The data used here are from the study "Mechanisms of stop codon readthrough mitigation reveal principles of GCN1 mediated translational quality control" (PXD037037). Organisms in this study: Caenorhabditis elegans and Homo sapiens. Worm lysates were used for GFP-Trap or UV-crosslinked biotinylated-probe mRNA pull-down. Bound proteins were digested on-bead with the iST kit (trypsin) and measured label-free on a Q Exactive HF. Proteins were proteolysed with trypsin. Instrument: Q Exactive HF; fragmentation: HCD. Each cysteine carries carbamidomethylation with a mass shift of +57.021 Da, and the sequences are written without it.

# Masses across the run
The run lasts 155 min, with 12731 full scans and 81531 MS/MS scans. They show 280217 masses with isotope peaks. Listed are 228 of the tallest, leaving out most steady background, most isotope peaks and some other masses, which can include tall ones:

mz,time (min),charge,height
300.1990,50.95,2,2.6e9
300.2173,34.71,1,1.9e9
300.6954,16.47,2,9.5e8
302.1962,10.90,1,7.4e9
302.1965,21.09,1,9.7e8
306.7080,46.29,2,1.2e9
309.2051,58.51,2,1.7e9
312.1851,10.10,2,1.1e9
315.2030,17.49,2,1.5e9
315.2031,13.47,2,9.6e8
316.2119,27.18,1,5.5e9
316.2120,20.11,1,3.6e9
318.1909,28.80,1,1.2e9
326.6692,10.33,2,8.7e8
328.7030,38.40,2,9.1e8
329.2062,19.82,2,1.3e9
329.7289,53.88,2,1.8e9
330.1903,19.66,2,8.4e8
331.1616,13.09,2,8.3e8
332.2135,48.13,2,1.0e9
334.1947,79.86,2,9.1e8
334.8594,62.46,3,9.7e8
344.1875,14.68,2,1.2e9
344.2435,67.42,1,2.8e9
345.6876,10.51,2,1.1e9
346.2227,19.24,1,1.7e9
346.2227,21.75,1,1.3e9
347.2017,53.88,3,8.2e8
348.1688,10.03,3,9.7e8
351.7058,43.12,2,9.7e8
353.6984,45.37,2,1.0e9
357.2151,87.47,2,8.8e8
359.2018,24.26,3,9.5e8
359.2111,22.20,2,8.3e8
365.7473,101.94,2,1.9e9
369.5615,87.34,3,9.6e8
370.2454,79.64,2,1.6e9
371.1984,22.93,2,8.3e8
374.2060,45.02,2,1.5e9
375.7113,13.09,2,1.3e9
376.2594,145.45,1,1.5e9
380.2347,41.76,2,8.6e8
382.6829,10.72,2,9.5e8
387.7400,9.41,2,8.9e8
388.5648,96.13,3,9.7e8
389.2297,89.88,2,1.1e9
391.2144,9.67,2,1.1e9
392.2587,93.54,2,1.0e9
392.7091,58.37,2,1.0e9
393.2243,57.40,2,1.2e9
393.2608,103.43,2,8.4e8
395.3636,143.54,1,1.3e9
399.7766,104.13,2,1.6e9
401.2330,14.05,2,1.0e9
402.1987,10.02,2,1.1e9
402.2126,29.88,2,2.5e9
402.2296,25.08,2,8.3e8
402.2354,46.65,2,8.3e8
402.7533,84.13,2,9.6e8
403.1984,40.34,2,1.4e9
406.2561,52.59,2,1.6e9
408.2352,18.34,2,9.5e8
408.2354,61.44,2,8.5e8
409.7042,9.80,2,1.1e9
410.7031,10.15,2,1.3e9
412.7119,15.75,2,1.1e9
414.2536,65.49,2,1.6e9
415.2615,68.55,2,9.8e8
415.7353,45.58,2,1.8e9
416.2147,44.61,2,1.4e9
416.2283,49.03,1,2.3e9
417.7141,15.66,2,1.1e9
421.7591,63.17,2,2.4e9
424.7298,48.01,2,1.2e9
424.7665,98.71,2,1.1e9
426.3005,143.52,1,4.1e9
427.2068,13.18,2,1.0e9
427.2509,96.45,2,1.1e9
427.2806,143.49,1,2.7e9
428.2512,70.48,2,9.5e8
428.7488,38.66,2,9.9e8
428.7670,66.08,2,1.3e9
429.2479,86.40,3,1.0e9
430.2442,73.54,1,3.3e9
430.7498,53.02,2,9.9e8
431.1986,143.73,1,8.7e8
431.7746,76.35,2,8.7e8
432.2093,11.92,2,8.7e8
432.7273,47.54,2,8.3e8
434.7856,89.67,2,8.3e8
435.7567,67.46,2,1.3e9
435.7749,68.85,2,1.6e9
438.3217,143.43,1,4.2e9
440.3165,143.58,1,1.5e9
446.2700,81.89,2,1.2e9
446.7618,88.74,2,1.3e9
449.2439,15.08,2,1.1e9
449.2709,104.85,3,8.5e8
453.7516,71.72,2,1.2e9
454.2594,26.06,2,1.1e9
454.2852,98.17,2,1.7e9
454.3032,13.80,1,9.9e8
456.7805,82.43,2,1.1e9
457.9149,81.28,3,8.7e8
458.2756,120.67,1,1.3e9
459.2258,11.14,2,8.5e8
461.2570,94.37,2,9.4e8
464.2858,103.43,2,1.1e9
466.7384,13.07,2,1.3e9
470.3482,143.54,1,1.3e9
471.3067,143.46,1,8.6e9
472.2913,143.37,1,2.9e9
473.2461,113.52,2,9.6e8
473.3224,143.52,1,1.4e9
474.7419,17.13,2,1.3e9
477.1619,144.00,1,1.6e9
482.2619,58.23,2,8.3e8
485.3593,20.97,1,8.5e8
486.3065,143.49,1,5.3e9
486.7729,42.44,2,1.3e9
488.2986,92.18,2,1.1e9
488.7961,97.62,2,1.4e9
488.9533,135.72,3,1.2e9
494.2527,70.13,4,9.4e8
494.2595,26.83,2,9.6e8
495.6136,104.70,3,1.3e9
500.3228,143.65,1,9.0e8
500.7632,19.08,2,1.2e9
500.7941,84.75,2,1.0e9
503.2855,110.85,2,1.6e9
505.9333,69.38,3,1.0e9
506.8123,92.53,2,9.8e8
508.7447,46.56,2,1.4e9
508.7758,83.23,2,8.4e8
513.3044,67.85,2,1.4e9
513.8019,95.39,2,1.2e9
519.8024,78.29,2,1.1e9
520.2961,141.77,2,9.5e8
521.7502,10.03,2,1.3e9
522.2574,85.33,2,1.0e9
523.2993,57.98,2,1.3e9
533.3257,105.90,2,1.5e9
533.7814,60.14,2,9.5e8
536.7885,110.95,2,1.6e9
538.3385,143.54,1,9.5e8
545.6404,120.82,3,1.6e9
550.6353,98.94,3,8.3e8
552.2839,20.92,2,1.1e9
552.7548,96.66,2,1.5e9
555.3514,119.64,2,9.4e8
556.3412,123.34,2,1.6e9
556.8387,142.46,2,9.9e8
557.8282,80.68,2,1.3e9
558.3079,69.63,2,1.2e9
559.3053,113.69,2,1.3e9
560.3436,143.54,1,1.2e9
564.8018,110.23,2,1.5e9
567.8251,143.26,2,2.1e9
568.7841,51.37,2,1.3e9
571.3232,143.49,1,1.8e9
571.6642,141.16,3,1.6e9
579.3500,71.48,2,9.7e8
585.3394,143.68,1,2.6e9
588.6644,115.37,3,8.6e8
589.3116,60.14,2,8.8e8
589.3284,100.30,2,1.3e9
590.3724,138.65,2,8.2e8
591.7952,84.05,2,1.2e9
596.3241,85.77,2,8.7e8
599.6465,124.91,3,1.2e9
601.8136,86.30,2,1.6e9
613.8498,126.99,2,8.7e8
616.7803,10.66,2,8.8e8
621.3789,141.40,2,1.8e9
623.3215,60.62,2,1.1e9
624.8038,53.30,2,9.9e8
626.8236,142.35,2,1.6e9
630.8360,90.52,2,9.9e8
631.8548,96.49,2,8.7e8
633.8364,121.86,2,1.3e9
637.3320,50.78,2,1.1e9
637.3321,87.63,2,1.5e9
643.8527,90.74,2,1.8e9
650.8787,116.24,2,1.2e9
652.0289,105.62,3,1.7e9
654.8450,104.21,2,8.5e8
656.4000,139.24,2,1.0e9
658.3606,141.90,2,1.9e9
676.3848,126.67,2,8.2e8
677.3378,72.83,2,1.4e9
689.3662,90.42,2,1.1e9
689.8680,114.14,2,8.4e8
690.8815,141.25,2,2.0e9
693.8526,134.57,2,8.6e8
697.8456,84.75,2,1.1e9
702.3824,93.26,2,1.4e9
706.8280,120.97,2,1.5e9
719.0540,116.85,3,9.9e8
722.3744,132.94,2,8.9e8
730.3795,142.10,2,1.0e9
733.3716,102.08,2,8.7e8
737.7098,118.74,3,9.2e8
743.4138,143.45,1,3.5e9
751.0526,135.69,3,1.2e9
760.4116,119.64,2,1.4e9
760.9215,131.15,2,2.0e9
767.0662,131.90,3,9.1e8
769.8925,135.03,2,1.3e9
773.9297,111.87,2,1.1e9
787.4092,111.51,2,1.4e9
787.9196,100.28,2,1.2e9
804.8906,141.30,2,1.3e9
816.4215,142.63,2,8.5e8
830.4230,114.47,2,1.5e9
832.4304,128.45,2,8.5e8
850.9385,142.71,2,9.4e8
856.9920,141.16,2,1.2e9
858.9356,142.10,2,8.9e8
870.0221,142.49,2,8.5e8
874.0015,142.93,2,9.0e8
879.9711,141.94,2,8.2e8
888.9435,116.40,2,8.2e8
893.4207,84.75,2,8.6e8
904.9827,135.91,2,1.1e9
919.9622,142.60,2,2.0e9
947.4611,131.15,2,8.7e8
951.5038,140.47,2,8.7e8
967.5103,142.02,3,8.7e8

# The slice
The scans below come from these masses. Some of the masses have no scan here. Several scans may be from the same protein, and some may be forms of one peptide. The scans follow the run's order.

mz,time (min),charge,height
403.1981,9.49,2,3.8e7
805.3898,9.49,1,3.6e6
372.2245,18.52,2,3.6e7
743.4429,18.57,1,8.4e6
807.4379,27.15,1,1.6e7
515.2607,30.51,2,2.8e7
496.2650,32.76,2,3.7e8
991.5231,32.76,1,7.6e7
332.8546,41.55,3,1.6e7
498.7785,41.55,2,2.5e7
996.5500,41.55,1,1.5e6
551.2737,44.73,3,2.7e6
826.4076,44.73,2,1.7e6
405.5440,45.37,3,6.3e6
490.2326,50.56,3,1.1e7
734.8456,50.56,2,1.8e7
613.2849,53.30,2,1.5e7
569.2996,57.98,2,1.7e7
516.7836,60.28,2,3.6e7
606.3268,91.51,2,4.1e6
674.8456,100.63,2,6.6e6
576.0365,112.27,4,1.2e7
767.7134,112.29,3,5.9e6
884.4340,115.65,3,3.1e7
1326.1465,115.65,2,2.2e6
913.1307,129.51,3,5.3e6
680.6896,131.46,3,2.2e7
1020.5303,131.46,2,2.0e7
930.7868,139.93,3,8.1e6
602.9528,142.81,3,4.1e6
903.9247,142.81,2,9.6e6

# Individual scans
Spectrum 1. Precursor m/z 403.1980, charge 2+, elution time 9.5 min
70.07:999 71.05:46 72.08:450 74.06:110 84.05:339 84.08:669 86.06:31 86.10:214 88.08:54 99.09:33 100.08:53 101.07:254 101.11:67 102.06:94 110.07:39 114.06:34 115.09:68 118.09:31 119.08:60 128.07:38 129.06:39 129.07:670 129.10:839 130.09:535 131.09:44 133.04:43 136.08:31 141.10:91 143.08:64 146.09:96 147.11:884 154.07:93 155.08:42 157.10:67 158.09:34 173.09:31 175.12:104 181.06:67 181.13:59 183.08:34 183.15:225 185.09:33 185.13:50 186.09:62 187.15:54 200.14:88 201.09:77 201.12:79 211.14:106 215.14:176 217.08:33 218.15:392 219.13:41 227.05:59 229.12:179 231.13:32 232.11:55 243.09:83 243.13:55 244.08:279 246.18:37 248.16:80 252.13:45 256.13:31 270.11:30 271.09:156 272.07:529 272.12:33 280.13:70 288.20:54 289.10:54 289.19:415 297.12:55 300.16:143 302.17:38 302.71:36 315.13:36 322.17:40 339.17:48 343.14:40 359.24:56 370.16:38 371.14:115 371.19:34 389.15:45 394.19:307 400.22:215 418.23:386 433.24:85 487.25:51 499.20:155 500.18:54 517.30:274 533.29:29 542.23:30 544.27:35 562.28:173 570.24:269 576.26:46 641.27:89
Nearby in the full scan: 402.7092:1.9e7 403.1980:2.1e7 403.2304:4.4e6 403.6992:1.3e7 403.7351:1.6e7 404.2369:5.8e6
Proposed peptides:
  QCVEAAK 99%
Peaks accounted for:
72.08  Imm-V
84.05  Imm-E-H2O
84.08  Imm-K-NH3
101.07  a1
101.11  Imm-K
102.06  Imm-E
115.09  AA-CO internal
129.10  y1-H2O
130.09  y1-NH3
133.04  Imm-C(cam)
143.08  AA internal
147.11  y1
173.09  EA-CO internal
183.08  EA-H2O internal
200.14  y2-H2O
201.09  EA internal
201.12  y2-NH3
218.15  y2
229.12  VE internal
271.09  b2-H2O
272.07  b2-NH3
289.10  b2
289.19  y3
300.16  VEA internal
339.17  y6++
370.16  b3-H2O
371.14  b3-NH3
371.19  VEAA internal
389.15  CVE internal
394.19  parent-H2O++
400.22  y4-H2O
418.23  y4
499.20  b4-H2O
500.18  b4-NH3
517.30  y5
570.24  b5-H2O
641.27  b6-H2O

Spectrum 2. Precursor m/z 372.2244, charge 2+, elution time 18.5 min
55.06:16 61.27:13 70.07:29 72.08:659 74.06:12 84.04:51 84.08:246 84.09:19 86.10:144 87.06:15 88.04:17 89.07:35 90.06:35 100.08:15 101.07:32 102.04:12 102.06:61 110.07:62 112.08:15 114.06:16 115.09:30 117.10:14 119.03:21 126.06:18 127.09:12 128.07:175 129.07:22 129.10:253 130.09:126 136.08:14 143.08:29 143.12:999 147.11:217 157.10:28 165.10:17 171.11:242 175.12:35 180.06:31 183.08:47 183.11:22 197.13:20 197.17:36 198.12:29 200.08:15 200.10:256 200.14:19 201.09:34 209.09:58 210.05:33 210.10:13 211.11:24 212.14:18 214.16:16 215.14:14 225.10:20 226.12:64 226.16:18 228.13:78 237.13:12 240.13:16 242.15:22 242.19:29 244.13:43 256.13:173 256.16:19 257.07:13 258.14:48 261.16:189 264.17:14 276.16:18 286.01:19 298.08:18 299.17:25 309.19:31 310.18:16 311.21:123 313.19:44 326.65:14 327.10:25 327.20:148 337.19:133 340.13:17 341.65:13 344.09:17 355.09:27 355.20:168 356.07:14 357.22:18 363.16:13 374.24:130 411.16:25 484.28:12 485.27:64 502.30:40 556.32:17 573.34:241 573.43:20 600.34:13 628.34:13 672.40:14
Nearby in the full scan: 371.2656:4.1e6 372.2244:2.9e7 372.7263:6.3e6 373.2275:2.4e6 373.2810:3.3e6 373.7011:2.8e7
Proposed peptides:
  AVAQLNK 95%
Peaks accounted for:
72.08  Imm-V
84.04  Imm-Q-NH3
84.08  Imm-K-NH3
86.10  Imm-L/I
87.06  Imm-N
101.07  Imm-Q
129.10  y1-H2O
130.09  y1-NH3
143.12  a2
147.11  y1
171.11  b2
200.10  AQ internal
200.14  LN-CO internal
214.16  a3
228.13  LN internal
242.15  b3
244.13  y2-NH3
261.16  y2
299.17  VAQ internal
313.19  AQL internal
357.22  y3-NH3
374.24  y3
485.27  y4-NH3
502.30  y4
556.32  y5-NH3
573.34  y5
672.40  y6

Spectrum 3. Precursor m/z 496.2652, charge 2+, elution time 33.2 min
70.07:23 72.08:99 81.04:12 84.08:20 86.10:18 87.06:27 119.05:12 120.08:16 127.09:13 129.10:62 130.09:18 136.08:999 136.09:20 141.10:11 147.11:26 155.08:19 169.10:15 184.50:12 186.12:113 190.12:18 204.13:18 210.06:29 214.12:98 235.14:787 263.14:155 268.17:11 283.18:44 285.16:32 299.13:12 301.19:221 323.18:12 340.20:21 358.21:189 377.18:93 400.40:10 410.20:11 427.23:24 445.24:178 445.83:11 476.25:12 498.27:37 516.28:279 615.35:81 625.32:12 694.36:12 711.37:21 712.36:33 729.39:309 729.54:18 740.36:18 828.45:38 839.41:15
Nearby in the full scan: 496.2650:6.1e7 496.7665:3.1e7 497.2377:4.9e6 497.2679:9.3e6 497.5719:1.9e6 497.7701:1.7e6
Proposed peptides:
  YVNVASGPGK 99%
Peaks accounted for:
70.07  Imm-P
72.08  Imm-V
84.08  Imm-K-NH3
87.06  Imm-N
127.09  GP-CO internal
129.10  y1-H2O
130.09  y1-NH3
136.08  Imm-Y
147.11  y1
155.08  GP internal
186.12  y2-H2O
204.13  y2
214.12  y5-H2O++
235.14  a2
263.14  b2
283.18  y3-H2O
285.16  NVA internal
301.19  y3
340.20  y4-H2O
358.21  y4
377.18  b3
427.23  y5-H2O
445.24  y5
476.25  b4
498.27  y6-H2O
516.28  y6
615.35  y7
711.37  y8-H2O
712.36  y8-NH3
729.39  y8
828.45  y9

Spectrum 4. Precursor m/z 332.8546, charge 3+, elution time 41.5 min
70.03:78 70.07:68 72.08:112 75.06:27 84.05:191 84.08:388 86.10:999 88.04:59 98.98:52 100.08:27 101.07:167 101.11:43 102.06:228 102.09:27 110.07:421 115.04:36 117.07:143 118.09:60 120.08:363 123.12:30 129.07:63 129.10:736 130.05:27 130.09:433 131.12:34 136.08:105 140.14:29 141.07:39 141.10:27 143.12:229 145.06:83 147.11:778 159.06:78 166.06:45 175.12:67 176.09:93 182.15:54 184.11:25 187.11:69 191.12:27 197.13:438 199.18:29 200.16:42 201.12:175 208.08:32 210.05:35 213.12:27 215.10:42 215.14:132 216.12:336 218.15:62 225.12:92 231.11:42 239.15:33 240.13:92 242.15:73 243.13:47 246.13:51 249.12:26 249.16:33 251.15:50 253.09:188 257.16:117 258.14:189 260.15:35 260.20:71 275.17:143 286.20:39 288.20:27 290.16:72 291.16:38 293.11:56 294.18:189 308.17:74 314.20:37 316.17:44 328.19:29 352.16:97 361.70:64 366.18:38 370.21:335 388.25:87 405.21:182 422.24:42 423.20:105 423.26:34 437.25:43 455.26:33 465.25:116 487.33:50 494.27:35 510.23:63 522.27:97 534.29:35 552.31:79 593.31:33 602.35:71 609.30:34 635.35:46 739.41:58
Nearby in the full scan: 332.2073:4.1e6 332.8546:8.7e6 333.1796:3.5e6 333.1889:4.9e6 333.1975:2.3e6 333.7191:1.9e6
Proposed peptides:
  SGIHDVLQK 99%
Peaks accounted for:
72.08  Imm-V
84.05  Imm-Q-NH3
84.08  Imm-K-NH3
86.10  Imm-L/I
88.04  Imm-D
101.07  Imm-Q
101.11  Imm-K
110.07  Imm-H
117.07  a2
129.10  y1-H2O
130.09  y1-NH3
145.06  b2
147.11  y1
240.13  b3-H2O
257.16  y2-H2O
258.14  b3
275.17  y2
308.17  GIH internal
328.19  DVL internal
352.16  HDV internal
361.70  b7++
366.18  IHD internal
370.21  y6++
388.25  y3
423.20  GIHD internal
455.26  y8++
465.25  IHDV internal
487.33  y4
510.23  b5
602.35  y5
609.30  b6
739.41  y6

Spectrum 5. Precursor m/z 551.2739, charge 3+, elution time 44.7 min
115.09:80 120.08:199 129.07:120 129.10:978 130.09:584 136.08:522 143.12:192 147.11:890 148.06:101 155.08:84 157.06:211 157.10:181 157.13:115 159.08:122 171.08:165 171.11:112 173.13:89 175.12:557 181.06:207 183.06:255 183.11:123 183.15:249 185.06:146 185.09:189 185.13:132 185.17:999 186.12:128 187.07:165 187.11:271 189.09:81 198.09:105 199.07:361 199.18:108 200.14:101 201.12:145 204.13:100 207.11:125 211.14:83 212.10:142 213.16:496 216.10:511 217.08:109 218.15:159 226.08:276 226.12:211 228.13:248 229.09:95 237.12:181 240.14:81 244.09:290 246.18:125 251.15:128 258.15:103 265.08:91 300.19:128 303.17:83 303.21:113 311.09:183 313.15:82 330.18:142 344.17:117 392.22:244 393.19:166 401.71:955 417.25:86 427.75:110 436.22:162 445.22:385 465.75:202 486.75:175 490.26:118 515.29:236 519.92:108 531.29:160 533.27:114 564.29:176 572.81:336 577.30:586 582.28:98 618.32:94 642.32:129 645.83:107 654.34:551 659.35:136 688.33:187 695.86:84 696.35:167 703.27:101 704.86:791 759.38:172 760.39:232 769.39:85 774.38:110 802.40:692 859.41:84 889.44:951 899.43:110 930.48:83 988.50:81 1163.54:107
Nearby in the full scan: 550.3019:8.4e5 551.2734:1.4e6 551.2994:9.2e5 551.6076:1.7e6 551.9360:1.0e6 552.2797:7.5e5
Proposed peptides:
  NETYDRLTQNNGVK 99%
Peaks accounted for:
129.10  y1-H2O
130.09  y1-NH3
136.08  Imm-Y
147.11  y1
216.10  a2
226.08  b2-H2O
244.09  b2
246.18  y2
303.21  y3
330.18  y6++
417.25  y4
515.29  y9++
531.29  y5
564.29  y10-NH3++
572.81  y10++
642.32  y6-NH3
645.83  y11-NH3++
654.34  y11++
659.35  y6
695.86  y12-H2O++
696.35  y12-NH3++
704.86  y12++
760.39  y7
769.39  y13++
Likely interfering peptide: LVSPQSTVDR, charge 2, m/z 551.30; its peaks: y1 175.12, b2 213.16, b3 300.19, y4 490.26, y5 577.30, y7 802.40, y8 889.44

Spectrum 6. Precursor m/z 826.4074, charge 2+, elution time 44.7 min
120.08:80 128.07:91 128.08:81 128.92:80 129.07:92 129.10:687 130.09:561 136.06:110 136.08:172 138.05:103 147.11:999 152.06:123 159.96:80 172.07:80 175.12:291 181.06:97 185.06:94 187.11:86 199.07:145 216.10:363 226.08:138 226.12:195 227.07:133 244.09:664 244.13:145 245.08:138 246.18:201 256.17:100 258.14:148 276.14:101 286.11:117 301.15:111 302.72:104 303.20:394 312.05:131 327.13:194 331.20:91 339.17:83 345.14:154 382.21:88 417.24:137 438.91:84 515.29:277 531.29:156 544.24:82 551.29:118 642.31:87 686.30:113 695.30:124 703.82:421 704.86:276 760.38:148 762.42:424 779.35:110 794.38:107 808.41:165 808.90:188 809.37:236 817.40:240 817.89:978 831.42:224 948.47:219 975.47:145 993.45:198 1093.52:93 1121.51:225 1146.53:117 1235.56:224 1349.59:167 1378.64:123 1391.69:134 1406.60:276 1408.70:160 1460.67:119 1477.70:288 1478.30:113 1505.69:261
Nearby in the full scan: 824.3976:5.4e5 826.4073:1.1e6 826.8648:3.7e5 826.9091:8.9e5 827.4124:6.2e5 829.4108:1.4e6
The same neutral mass as scan 5, at another charge and at about the same time. Shared peaks include that scan's y1, y2, y3, y4, y5, y7, y9++ and y12++.
Proposed peptides:
  NETYDRLTQNNGVK 99%
Peaks accounted for:
129.10  y1-H2O
130.09  y1-NH3
136.08  Imm-Y
147.11  y1
172.07  NG internal
216.10  a2
226.08  b2-H2O
227.07  b2-NH3
244.09  b2
246.18  y2
286.11  NNG internal
303.20  y3
327.13  b3-H2O
345.14  b3
417.24  y4
515.29  y9++
531.29  y5
642.31  y6-NH3
695.30  b12-NH3++
703.82  b12++
704.86  y12++
760.38  y7
817.40  parent-H2O++
817.89  parent-NH3++
975.47  b8-H2O
993.45  b8
1093.52  a9
1121.51  b9
1235.56  b10
1349.59  b11
1391.69  y12-NH3
1406.60  b12
1408.70  y12
1477.70  a13
1505.69  b13

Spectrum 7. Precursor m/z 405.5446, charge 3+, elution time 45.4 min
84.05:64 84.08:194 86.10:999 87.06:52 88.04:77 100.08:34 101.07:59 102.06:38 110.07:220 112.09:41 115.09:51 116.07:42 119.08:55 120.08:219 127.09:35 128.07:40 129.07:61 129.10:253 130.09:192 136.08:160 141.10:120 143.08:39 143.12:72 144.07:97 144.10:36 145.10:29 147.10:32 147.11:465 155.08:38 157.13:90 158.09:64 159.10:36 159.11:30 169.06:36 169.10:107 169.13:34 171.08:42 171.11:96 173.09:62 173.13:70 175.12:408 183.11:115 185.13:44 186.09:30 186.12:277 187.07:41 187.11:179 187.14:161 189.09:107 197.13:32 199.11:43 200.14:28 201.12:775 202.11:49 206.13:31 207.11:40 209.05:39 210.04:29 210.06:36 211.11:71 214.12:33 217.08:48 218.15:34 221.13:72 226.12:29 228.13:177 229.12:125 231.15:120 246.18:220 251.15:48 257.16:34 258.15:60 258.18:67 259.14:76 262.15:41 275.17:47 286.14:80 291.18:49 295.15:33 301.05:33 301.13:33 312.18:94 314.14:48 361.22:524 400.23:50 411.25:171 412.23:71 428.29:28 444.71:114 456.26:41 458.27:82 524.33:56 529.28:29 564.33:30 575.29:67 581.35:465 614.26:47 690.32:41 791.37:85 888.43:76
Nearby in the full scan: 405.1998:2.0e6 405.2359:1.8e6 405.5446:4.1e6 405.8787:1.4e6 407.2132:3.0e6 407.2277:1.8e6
Proposed peptides:
  INVPTDYHQK 99%
Peaks accounted for:
84.05  Imm-Q-NH3
84.08  Imm-K-NH3
86.10  Imm-L/I
87.06  Imm-N
88.04  Imm-D
101.07  Imm-Q
110.07  Imm-H
129.10  y1-H2O
130.09  y1-NH3
136.08  Imm-Y
147.11  y1
200.14  a2
211.11  b2-NH3
228.13  b2
257.16  y2-H2O
258.15  y2-NH3
275.17  y2
314.14  PTD internal
412.23  y3
444.71  y7++
575.29  y4
614.26  PTDYH internal
690.32  y5
791.37  y6
888.43  y7

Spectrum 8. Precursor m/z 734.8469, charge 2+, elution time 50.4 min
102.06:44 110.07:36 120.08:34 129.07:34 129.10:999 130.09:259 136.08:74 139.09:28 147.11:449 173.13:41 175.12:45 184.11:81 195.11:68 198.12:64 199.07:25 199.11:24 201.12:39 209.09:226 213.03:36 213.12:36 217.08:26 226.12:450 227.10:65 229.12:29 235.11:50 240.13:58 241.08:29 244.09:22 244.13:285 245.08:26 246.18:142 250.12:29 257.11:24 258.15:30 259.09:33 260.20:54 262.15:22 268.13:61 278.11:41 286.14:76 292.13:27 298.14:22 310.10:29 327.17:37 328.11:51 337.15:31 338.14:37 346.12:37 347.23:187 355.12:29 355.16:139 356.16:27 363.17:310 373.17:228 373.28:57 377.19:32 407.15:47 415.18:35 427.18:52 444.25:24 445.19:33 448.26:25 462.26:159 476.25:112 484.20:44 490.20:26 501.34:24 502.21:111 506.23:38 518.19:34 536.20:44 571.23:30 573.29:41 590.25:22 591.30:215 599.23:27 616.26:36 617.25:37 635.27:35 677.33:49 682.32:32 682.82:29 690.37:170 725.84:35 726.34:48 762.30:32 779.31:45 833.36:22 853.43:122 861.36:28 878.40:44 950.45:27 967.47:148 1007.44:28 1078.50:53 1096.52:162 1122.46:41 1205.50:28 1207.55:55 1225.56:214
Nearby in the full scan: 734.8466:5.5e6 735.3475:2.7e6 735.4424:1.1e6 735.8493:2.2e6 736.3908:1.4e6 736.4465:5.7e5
Proposed peptides:
  DKEENYVEDTVK 99%
Peaks accounted for:
102.06  Imm-E
129.10  y1-H2O
130.09  y1-NH3
136.08  Imm-Y
147.11  y1
173.13  TV-CO internal
199.07  DT-H2O internal
201.12  TV internal
217.08  DT internal
226.12  b2-H2O
227.10  b2-NH3
229.12  VE internal
240.13  KE-H2O internal
241.08  EE-H2O internal
244.09  EN internal
244.13  b2
245.08  ED internal
246.18  y2
250.12  NY-CO internal
258.15  KE internal
259.09  EE internal
278.11  NY internal
328.11  EDT-H2O internal
346.12  EDT internal
347.23  y3
355.16  b3-H2O
373.17  b3
407.15  ENY internal
444.25  y4-H2O
445.19  VEDT internal
462.26  y4
484.20  b4-H2O
502.21  b4
506.23  ENYV internal
536.20  EENY internal
573.29  y5-H2O
591.30  y5
599.23  b5-NH3
616.26  b5
677.33  y11++
690.37  y6
725.84  parent-H2O++
726.34  parent-H2O++ isotope
762.30  b6-NH3
779.31  b6
853.43  y7
861.36  b7-NH3
878.40  b7
950.45  y8-NH3
967.47  y8
1007.44  b8
1078.50  y9-H2O
1096.52  y9
1122.46  b9
1205.50  b10-H2O
1207.55  y10-H2O
1225.56  y10

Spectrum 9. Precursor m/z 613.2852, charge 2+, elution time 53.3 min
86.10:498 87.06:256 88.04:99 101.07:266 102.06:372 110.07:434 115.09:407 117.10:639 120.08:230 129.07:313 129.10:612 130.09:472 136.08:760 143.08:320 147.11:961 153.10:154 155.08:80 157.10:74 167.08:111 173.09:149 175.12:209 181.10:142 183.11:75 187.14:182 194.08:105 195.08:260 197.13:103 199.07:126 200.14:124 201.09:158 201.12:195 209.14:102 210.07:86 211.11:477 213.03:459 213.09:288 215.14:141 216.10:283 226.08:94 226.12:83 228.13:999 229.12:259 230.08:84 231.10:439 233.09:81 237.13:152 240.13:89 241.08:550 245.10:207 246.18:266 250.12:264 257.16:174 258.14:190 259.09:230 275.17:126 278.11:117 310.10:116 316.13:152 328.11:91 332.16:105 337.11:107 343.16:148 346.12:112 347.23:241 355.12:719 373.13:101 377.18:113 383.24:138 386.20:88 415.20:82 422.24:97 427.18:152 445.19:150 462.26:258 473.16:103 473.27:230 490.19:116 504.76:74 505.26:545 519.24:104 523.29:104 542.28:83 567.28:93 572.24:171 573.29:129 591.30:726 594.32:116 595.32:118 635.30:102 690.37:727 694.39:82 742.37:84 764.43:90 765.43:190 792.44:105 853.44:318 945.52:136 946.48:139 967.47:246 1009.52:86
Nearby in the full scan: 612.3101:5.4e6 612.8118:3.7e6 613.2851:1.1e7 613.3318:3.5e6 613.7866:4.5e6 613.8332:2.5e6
Compared with scan 8, this peptide measures about 243.12 Da lighter. The peaks in common include scan 8's y1, y2, y3, y4, y5, y6, y7 and y8. Moved by the same mass: that scan's b4 to 259.09 (b2 here), b5 to 373.13 (b3 here).
Proposed peptides:
  EENYVEDTVK 99%
Peaks accounted for:
87.06  Imm-N
88.04  Imm-D
102.06  a1
129.10  y1-H2O
130.09  y1-NH3
136.08  Imm-Y
147.11  y1
231.10  a2
241.08  b2-H2O
246.18  y2
259.09  b2
328.11  EDT-H2O internal
346.12  EDT internal
347.23  y3
355.12  b3-H2O
373.13  b3
377.18  NYV internal
445.19  VEDT internal
462.26  y4
573.29  y5-H2O
591.30  y5
690.37  y6
853.44  y7
967.47  y8
Likely interfering peptide: TNPM[+15.9949]AVATFQK, charge 2, m/z 612.31; its peaks: b2 216.10, y2 275.17, y3 422.24, y4 523.29, y5 594.32, y7 764.43

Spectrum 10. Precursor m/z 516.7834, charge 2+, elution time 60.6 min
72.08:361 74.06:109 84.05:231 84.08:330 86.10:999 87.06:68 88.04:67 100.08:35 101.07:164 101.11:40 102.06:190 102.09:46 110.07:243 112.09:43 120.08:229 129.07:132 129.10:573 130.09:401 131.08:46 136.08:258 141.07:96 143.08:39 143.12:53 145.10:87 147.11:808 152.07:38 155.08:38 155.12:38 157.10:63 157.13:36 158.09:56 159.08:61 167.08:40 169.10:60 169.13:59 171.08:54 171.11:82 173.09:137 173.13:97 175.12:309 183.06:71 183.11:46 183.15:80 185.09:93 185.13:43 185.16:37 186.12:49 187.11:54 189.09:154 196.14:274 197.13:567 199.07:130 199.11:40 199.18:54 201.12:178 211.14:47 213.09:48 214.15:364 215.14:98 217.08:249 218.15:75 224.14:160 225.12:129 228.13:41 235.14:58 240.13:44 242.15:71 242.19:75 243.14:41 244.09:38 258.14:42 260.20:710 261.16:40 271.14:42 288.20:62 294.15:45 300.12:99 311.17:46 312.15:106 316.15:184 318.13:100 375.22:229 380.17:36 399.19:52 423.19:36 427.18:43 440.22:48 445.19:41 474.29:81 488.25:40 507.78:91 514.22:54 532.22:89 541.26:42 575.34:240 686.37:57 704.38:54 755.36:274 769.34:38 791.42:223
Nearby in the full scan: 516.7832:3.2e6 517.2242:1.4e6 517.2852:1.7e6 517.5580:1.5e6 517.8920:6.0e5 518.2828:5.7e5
Proposed peptides:
  QLSETVDIK 99%
Peaks accounted for:
72.08  Imm-V
74.06  Imm-T
84.05  Imm-E-H2O
84.08  Imm-K-NH3
86.10  Imm-L/I
88.04  Imm-D
101.07  a1
101.11  Imm-K
102.06  Imm-E
129.10  y1-H2O
130.09  y1-NH3
147.11  y1
173.13  LS-CO internal
183.11  LS-H2O internal
189.09  SE-CO internal
199.07  SE-H2O internal
201.12  LS internal
214.15  a2
217.08  SE internal
224.14  b2-H2O
225.12  b2-NH3
242.15  b2
242.19  y2-H2O
260.20  y2
300.12  SET-H2O internal
311.17  b3-H2O
312.15  b3-NH3
316.15  TVD internal
318.13  SET internal
375.22  y3
440.22  b4-H2O
445.19  ETVD internal
474.29  y4
507.78  parent-H2O++
541.26  b5-H2O
575.34  y5
686.37  y6-H2O
704.38  y6
755.36  b7-H2O
791.42  y7

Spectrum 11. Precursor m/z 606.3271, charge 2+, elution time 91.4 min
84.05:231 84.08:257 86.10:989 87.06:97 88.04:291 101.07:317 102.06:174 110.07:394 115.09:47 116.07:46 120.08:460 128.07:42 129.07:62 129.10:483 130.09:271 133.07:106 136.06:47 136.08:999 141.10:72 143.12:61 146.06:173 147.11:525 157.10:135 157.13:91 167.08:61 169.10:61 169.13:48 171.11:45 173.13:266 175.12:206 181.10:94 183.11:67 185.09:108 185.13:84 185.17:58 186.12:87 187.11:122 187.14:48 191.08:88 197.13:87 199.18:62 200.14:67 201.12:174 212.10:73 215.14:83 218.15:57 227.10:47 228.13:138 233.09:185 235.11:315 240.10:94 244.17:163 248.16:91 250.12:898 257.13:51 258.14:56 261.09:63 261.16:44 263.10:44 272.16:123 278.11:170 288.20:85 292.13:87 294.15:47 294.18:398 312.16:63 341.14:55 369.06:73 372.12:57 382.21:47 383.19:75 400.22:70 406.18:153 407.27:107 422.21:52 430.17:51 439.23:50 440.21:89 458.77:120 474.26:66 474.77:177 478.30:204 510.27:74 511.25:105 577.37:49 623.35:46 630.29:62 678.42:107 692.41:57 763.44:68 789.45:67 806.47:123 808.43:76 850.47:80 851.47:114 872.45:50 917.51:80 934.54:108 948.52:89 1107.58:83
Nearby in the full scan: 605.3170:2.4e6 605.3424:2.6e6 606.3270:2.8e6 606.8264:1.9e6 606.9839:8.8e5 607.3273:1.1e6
Proposed peptides:
  NYQQTVAIFK 99%
Peaks accounted for:
84.05  Imm-Q-NH3
84.08  Imm-K-NH3
86.10  Imm-L/I
87.06  a1
101.07  Imm-Q
120.08  Imm-F
129.10  y1-H2O
130.09  y1-NH3
136.08  Imm-Y
143.12  VA-CO internal
147.11  y1
157.13  AI-CO internal
171.11  VA internal
173.13  TV-CO internal
183.11  TV-H2O internal
185.13  AI internal
201.12  TV internal
250.12  a2
257.13  QQ internal
261.09  b2-NH3
272.16  TVA internal
278.11  b2
292.13  YQ internal
294.18  y2
400.22  QTVA internal
406.18  b3
407.27  y3
458.77  y8-H2O++
478.30  y4
577.37  y5
678.42  y6
789.45  y7-NH3
917.51  y8-NH3
934.54  y8

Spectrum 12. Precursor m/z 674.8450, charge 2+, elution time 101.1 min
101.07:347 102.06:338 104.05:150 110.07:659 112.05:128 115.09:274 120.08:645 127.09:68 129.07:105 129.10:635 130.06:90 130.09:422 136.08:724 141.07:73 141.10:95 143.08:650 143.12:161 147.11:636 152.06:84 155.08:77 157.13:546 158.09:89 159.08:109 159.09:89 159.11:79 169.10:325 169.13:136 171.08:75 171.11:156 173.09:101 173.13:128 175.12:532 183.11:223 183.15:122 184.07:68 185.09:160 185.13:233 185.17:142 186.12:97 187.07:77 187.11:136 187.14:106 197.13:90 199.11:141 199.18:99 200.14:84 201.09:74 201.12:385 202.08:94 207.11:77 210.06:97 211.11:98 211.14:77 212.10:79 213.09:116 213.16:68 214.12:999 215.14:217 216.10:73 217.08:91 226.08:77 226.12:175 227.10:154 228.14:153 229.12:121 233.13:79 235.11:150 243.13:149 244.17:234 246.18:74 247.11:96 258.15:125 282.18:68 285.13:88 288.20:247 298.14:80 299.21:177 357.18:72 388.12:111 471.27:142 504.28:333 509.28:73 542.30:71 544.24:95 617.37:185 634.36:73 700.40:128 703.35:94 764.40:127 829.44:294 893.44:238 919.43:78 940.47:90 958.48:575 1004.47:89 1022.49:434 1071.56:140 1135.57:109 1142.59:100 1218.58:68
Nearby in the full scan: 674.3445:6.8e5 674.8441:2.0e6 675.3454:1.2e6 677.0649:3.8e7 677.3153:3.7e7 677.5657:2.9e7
Proposed peptides:
  AAAIEEM[+15.9949]ISELR 99%
Peaks accounted for:
102.06  Imm-E
104.05  Imm-M
115.09  a2
143.08  b2
158.09  y1-NH3
175.12  y1
186.12  a3
214.12  b3
288.20  y2
504.28  y4
700.40  y6-CH4SO
764.40  y6
829.44  y7-CH4SO
893.44  y7
958.48  y8-CH4SO
1004.47  y8-H2O
1022.49  y8
1071.56  y9-CH4SO
1135.57  y9

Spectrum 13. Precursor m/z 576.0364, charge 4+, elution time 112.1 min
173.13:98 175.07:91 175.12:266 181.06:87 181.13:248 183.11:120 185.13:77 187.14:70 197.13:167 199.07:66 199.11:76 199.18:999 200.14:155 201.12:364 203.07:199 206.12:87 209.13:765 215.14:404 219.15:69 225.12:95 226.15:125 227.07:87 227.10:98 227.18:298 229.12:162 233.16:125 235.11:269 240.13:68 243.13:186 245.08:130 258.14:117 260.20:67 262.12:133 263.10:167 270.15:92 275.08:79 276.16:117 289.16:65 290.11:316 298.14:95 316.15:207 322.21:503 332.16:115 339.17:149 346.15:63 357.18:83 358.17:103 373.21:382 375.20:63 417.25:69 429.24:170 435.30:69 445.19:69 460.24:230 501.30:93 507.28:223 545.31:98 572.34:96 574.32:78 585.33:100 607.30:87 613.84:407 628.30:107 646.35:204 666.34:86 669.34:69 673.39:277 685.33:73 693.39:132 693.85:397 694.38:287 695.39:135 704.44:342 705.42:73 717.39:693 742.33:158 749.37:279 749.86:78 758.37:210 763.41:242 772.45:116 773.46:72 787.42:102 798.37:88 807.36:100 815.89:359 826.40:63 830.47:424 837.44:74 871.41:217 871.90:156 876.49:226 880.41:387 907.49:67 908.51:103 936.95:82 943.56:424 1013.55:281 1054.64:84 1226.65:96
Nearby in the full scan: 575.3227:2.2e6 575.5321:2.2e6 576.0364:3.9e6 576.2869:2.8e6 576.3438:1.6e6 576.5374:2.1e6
Proposed peptides:
  LISDIEDECGGVHIRFPSEK 99%
Peaks accounted for:
199.18  a2
227.18  b2
258.14  y2-H2O
275.08  CGG internal
276.16  y2
298.14  ISD-H2O internal
316.15  ISD internal
332.16  FPS internal
373.21  y6-H2O++
429.24  b4
460.24  y4
507.28  y8++
585.33  y10++
607.30  y5
613.84  y11++
685.33  y12-NH3++
693.85  y12++
749.37  y13-H2O++
749.86  y13-NH3++
758.37  y13++
763.41  y6
815.89  y14++
871.41  y15-H2O++
871.90  y15-NH3++
876.49  y7
880.41  y15++
936.95  y16++
1013.55  y8
1226.65  y11
Likely interfering peptide: KPTADDNM[+15.9949]DFLDFVTAKPEK, charge 4, m/z 575.28; its peaks: b2 226.15, y4 501.30, y5 572.34, b6 628.30, y6 673.39, b7 742.33

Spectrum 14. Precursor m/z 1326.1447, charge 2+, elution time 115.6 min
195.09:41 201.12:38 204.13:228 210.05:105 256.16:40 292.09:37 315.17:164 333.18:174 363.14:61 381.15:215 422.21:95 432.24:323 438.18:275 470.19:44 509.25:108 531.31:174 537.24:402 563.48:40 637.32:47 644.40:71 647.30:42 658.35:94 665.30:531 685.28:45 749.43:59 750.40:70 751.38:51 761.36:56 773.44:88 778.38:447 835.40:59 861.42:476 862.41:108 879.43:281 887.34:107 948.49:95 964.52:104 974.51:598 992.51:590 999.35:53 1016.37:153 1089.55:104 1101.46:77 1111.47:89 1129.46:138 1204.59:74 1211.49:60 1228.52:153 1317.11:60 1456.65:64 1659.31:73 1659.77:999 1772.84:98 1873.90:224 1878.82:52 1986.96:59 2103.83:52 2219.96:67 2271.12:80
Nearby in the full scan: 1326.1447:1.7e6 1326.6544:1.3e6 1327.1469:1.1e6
Proposed peptides:
  DQHGVQITIPNEETNSDEIVVEGK 99%
Peaks accounted for:
195.09  HG internal
204.13  y2
315.17  y3-H2O
333.18  y3
363.14  b3-H2O
381.15  b3
422.21  QHGV internal
432.24  y4
438.18  b4
509.25  a5
531.31  y5
537.24  b5
644.40  y6
647.30  b6-H2O
665.30  b6
685.28  PNEETN internal
761.36  b7-NH3
773.44  y7
778.38  b7
861.42  b8-H2O
862.41  b8-NH3
879.43  b8
964.52  a9
974.51  b9-H2O
992.51  b9
1089.55  y10
1204.59  y22++
1659.77  y15
1772.84  y16
1873.90  y17
1878.82  b17
1986.96  y18
2271.12  y21

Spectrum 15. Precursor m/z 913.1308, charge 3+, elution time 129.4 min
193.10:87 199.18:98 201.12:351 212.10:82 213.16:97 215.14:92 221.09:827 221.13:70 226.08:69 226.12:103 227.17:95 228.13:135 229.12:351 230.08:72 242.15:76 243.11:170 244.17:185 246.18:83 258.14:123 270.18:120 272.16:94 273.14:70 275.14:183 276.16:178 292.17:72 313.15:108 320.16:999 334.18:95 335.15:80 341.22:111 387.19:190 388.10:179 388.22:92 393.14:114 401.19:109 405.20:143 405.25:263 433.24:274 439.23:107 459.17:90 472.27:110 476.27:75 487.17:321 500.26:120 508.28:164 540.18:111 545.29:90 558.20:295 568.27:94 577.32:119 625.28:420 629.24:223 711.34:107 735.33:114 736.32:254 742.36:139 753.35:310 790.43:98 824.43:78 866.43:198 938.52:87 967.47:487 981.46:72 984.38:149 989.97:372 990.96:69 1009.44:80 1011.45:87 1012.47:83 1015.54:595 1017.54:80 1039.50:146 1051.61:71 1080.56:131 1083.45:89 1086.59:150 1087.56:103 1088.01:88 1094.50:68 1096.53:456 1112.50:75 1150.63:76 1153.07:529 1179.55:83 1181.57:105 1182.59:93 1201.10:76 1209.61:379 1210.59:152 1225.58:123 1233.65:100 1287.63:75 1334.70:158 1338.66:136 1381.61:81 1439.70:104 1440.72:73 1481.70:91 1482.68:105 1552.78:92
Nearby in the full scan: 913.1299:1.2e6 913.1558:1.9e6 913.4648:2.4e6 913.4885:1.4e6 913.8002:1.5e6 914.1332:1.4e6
Proposed peptides:
  YGVIINVPREDGNETITIQGYEEK 99%
Peaks accounted for:
193.10  a2
199.18  II-CO internal
213.16  VI internal
215.14  TI internal
221.09  b2
227.17  II internal
228.13  IN internal
242.15  IQ internal
258.14  y2-H2O
270.18  GVI internal
276.16  y2
292.17  a3
320.16  b3
341.22  IIN internal
387.19  y3-H2O
405.20  y3
405.25  a4
433.24  b4
568.27  y4
625.28  y5
735.33  y6-H2O
736.32  y6-NH3
753.35  y6
866.43  y7
967.47  y8
981.46  y17-NH3++
989.97  y17++
1039.50  y18++
1080.56  y9
1088.01  y19-NH3++
1096.53  y19++
1153.07  y20++
1201.10  y21-NH3++
1209.61  y21++
1481.70  y13

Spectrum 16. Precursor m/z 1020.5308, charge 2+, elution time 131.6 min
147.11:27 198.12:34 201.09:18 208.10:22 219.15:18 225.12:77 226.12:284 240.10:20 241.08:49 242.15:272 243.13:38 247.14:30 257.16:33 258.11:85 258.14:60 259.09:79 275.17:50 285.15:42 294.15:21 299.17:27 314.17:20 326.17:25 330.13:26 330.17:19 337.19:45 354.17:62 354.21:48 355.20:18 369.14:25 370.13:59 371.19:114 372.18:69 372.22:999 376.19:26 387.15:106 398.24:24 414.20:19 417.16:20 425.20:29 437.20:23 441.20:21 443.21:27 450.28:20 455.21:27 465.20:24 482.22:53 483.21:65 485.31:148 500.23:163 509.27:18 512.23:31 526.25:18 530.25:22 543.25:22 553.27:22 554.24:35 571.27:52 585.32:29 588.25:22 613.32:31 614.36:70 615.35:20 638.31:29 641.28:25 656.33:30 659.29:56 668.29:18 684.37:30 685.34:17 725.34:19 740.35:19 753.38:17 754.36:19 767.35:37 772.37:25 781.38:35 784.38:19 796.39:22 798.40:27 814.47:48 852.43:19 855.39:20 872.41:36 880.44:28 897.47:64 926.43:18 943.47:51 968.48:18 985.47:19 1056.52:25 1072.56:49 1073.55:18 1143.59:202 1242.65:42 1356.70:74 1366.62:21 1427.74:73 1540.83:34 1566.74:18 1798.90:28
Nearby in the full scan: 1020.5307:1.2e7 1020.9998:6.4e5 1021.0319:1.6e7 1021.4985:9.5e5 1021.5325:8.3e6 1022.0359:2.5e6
Proposed peptides:
  IQEELANVAEESIEIPQK 99%
Peaks accounted for:
147.11  y1
198.12  PQ-CO internal
201.09  AE internal
225.12  b2-NH3
226.12  PQ internal
240.10  QE-H2O internal
241.08  EE-H2O internal
242.15  b2
257.16  y2-H2O
258.11  QE internal
258.14  y2-NH3
259.09  EE internal
275.17  y2
285.15  ANV internal
299.17  LAN internal
314.17  ELA internal
330.13  AEE internal
330.17  ESI internal
354.17  b3-NH3
354.21  y3-H2O
355.20  y3-NH3
369.14  QEE-H2O internal
371.19  b3
372.18  EEL internal
372.22  y3
387.15  QEE internal
398.24  LANV internal
414.20  NVAE internal
417.16  AEES internal
443.21  EELA internal
482.22  b4-H2O
483.21  b4-NH3
485.31  y4
500.23  b4
613.32  b5
614.36  y5
781.38  b7-NH3
798.40  b7
814.47  y7
880.44  b8-NH3
897.47  b8
1072.56  y9
1143.59  y10
1242.65  y11
1356.70  y12
1427.74  y13
1540.83  y14
1798.90  y16

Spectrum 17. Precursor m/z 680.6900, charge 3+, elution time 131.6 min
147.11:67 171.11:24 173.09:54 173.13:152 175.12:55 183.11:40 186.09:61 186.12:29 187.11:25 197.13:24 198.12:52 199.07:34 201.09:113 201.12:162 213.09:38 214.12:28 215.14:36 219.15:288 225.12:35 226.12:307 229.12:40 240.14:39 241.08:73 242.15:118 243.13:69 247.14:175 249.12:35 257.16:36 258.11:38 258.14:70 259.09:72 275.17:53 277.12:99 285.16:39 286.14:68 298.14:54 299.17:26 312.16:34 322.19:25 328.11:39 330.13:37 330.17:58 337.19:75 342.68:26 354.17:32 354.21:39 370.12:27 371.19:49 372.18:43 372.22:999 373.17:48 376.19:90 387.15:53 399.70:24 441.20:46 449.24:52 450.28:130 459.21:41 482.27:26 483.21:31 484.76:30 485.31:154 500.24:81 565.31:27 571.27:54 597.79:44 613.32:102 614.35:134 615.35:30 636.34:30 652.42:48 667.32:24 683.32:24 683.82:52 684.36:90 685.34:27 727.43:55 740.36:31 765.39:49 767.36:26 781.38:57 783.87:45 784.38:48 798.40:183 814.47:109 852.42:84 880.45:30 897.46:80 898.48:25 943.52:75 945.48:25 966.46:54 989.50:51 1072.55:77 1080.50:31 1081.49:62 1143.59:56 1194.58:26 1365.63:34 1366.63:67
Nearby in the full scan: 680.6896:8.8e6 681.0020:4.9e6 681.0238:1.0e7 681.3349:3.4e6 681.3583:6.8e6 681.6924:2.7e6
Same neutral mass as scan 16, in a different charge state and at about the same time. Shared peaks include scan 16's y1, y2, y3, y4, y5, y7, y9 and y10.
Proposed peptides:
  IQEELANVAEESIEIPQK 99%
Peaks accounted for:
147.11  y1
225.12  b2-NH3
242.15  b2
257.16  y2-H2O
258.14  y2-NH3
275.17  y2
285.16  ANV internal
299.17  y5-NH3++
312.16  ESI-H2O internal
330.13  AEE internal
330.17  ESI internal
354.17  b3-NH3
354.21  y3-H2O
371.19  b3
372.18  EEL internal
372.22  y3
387.15  QEE internal
459.21  EESI internal
483.21  b4-NH3
485.31  y4
500.24  b4
613.32  b5
614.35  y5
684.36  b6
727.43  y6
781.38  b7-NH3
798.40  b7
814.47  y7
880.45  b8-NH3
897.46  b8
943.52  y8
1072.55  y9
1143.59  y10

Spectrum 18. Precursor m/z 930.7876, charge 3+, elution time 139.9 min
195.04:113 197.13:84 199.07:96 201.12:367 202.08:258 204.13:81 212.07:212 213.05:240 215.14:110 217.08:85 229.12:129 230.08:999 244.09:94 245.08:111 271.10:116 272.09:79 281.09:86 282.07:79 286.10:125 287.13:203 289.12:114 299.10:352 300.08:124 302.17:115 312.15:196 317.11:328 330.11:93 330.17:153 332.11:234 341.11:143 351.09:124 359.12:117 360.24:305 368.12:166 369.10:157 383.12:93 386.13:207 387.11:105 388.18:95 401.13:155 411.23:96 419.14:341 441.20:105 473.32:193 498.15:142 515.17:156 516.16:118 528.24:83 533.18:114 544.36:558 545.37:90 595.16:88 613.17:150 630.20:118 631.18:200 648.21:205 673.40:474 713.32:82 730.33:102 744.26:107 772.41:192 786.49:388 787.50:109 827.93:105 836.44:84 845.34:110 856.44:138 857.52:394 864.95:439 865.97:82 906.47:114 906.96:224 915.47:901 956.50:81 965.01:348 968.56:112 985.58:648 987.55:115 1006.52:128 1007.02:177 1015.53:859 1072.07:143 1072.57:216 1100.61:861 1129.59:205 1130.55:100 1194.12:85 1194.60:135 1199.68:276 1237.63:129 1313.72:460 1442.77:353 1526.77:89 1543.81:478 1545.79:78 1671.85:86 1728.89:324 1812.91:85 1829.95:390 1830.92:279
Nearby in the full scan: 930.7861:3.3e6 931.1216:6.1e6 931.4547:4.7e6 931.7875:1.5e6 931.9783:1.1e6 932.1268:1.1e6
Proposed peptides:
  DNSSEDITVTGQTENVDQALEALRGK 99%
Peaks accounted for:
197.13  IT-H2O internal
199.07  SE-H2O internal
201.12  TV internal
202.08  a2
204.13  y2
212.07  b2-H2O
213.05  b2-NH3
215.14  IT internal
217.08  SE internal
229.12  DI internal
230.08  b2
244.09  EN internal
245.08  ED internal
287.13  TGQ internal
289.12  a3
299.10  b3-H2O
300.08  b3-NH3
302.17  TVT internal
312.15  DIT-H2O internal
317.11  b3
330.17  DIT internal
332.11  SED internal
360.24  y3
386.13  b4-H2O
387.11  b4-NH3
388.18  TGQT internal
419.14  SSED internal
473.32  y4
515.17  b5-H2O
516.16  b5-NH3
533.18  b5
544.36  y5
630.20  b6-H2O
631.18  b6-NH3
648.21  b6
673.40  y6
744.26  b7-NH3
772.41  y14++
786.49  y7
827.93  y15-NH3++
836.44  y15++
856.44  y16-NH3++
857.52  y8
864.95  y16++
906.47  y17-H2O++
906.96  y17-NH3++
915.47  y17++
956.50  y18-NH3++
965.01  y18++
968.56  y9-NH3
985.58  y9
1006.52  y19-H2O++
1007.02  y19-NH3++
1015.53  y19++
1072.07  y20++
1072.57  y20++ isotope
1100.61  y10
1129.59  y21++
1194.12  y22++
1199.68  y11
1237.63  y23++
1313.72  y12
1442.77  y13
1526.77  y14-NH3
1543.81  y14
1671.85  y15
1728.89  y16
1812.91  y17-NH3
1829.95  y17

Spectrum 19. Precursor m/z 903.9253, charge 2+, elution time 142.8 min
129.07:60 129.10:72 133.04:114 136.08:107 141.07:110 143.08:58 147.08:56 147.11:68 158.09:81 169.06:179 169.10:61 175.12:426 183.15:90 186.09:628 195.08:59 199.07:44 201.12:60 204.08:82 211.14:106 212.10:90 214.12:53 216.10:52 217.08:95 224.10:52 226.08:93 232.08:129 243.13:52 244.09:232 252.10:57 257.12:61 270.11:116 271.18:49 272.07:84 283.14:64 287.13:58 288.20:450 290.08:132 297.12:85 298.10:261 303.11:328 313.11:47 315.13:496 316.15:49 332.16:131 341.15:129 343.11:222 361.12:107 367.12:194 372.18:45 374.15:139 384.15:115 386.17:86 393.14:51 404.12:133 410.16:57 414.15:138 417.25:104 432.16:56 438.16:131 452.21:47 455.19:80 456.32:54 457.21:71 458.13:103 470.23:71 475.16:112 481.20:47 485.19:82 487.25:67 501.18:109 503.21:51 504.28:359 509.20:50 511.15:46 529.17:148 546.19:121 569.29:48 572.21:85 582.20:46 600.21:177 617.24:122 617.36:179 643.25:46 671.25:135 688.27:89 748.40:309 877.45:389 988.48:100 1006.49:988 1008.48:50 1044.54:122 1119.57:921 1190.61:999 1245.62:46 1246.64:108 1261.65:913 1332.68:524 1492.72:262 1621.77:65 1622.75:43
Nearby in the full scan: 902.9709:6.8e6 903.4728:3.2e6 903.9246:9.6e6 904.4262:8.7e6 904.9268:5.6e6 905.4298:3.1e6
Relative to scan 12, the neutral mass is about 458.16 Da heavier. Shared peaks include that scan's y1, y2 and y4.
Proposed peptides:
  ANECAAAIEEMISELR 98%
Peaks accounted for:
133.04  Imm-C(cam)
143.08  AA internal
158.09  a2
169.06  b2-NH3
175.12  y1
186.09  b2
199.07  SE-H2O internal
201.12  IS internal
204.08  CA-CO internal
214.12  AAA internal
216.10  NE-CO internal
217.08  SE internal
226.08  NE-H2O internal
232.08  CA internal
243.13  IE internal
244.09  NE internal
271.18  y2-NH3
287.13  a3
288.20  y2
290.08  EC internal
297.12  b3-H2O
298.10  b3-NH3
303.11  CAA internal
315.13  b3
343.11  ECA-H2O internal
361.12  ECA internal
372.18  IEE internal
374.15  CAAA internal
404.12  NEC internal
417.25  y3
432.16  ECAA internal
475.16  b4
487.25  y4-NH3
504.28  y4
529.17  b5-NH3
546.19  b5
600.21  b6-NH3
617.24  b6
617.36  y5
671.25  b7-NH3
688.27  b7
748.40  y6
877.45  y7
988.48  y8-H2O
1006.49  y8
1119.57  y9
1190.61  y10
1261.65  y11
1332.68  y12
1492.72  y13
1621.77  y14

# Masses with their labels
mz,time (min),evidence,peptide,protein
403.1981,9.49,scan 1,QCVEAAK,vgln-1
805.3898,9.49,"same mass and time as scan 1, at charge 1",QCVEAAK,vgln-1
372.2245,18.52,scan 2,AVAQLNK,vgln-1
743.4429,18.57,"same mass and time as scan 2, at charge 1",AVAQLNK,vgln-1
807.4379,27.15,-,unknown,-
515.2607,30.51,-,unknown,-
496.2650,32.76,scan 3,YVNVASGPGK,fau-1
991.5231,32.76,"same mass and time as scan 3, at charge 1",YVNVASGPGK,fau-1
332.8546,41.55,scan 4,SGIHDVLQK,vgln-1
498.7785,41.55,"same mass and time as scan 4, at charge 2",SGIHDVLQK,vgln-1
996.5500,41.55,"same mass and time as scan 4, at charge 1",SGIHDVLQK,vgln-1
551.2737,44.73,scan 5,NETYDRLTQNNGVK,vgln-1
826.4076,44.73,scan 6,NETYDRLTQNNGVK,vgln-1
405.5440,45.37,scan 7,INVPTDYHQK,vgln-1
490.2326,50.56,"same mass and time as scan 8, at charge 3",DKEENYVEDTVK,vgln-1
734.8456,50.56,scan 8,DKEENYVEDTVK,vgln-1
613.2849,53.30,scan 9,EENYVEDTVK,vgln-1
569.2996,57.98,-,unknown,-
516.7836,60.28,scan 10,QLSETVDIK,vgln-1
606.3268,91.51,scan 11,NYQQTVAIFK,vgln-1
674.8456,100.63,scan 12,AAAIEEM[+15.9949]ISELR,vgln-1
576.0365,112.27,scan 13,LISDIEDECGGVHIRFPSEK,vgln-1
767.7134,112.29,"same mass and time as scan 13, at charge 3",LISDIEDECGGVHIRFPSEK,vgln-1
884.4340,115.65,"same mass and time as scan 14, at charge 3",DQHGVQITIPNEETNSDEIVVEGK,vgln-1
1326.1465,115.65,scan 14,DQHGVQITIPNEETNSDEIVVEGK,vgln-1
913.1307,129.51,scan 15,YGVIINVPREDGNETITIQGYEEK,vgln-1
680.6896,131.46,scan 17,IQEELANVAEESIEIPQK,vgln-1
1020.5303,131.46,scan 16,IQEELANVAEESIEIPQK,vgln-1
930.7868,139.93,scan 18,DNSSEDITVTGQTENVDQALEALRGK,vgln-1
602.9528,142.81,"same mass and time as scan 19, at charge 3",ANECAAAIEEMISELR,vgln-1
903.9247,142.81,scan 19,ANECAAAIEEMISELR,vgln-1

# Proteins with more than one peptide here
- Scans 1, 2, 4, 5, 6, 7, 8, 9, 10, 11, 12, 13, 14, 15, 16, 17, 18 and 19: 16 peptides of K Homology domain-containing protein (vgln-1, Q17832). These scans cover residues 227-240, 300-308, 446-469, 564-573, 622-646, 658-677, 705-716, 779-787, 837-843, 966-991, 1011-1020 and 1036-1075 of its 1220 residues.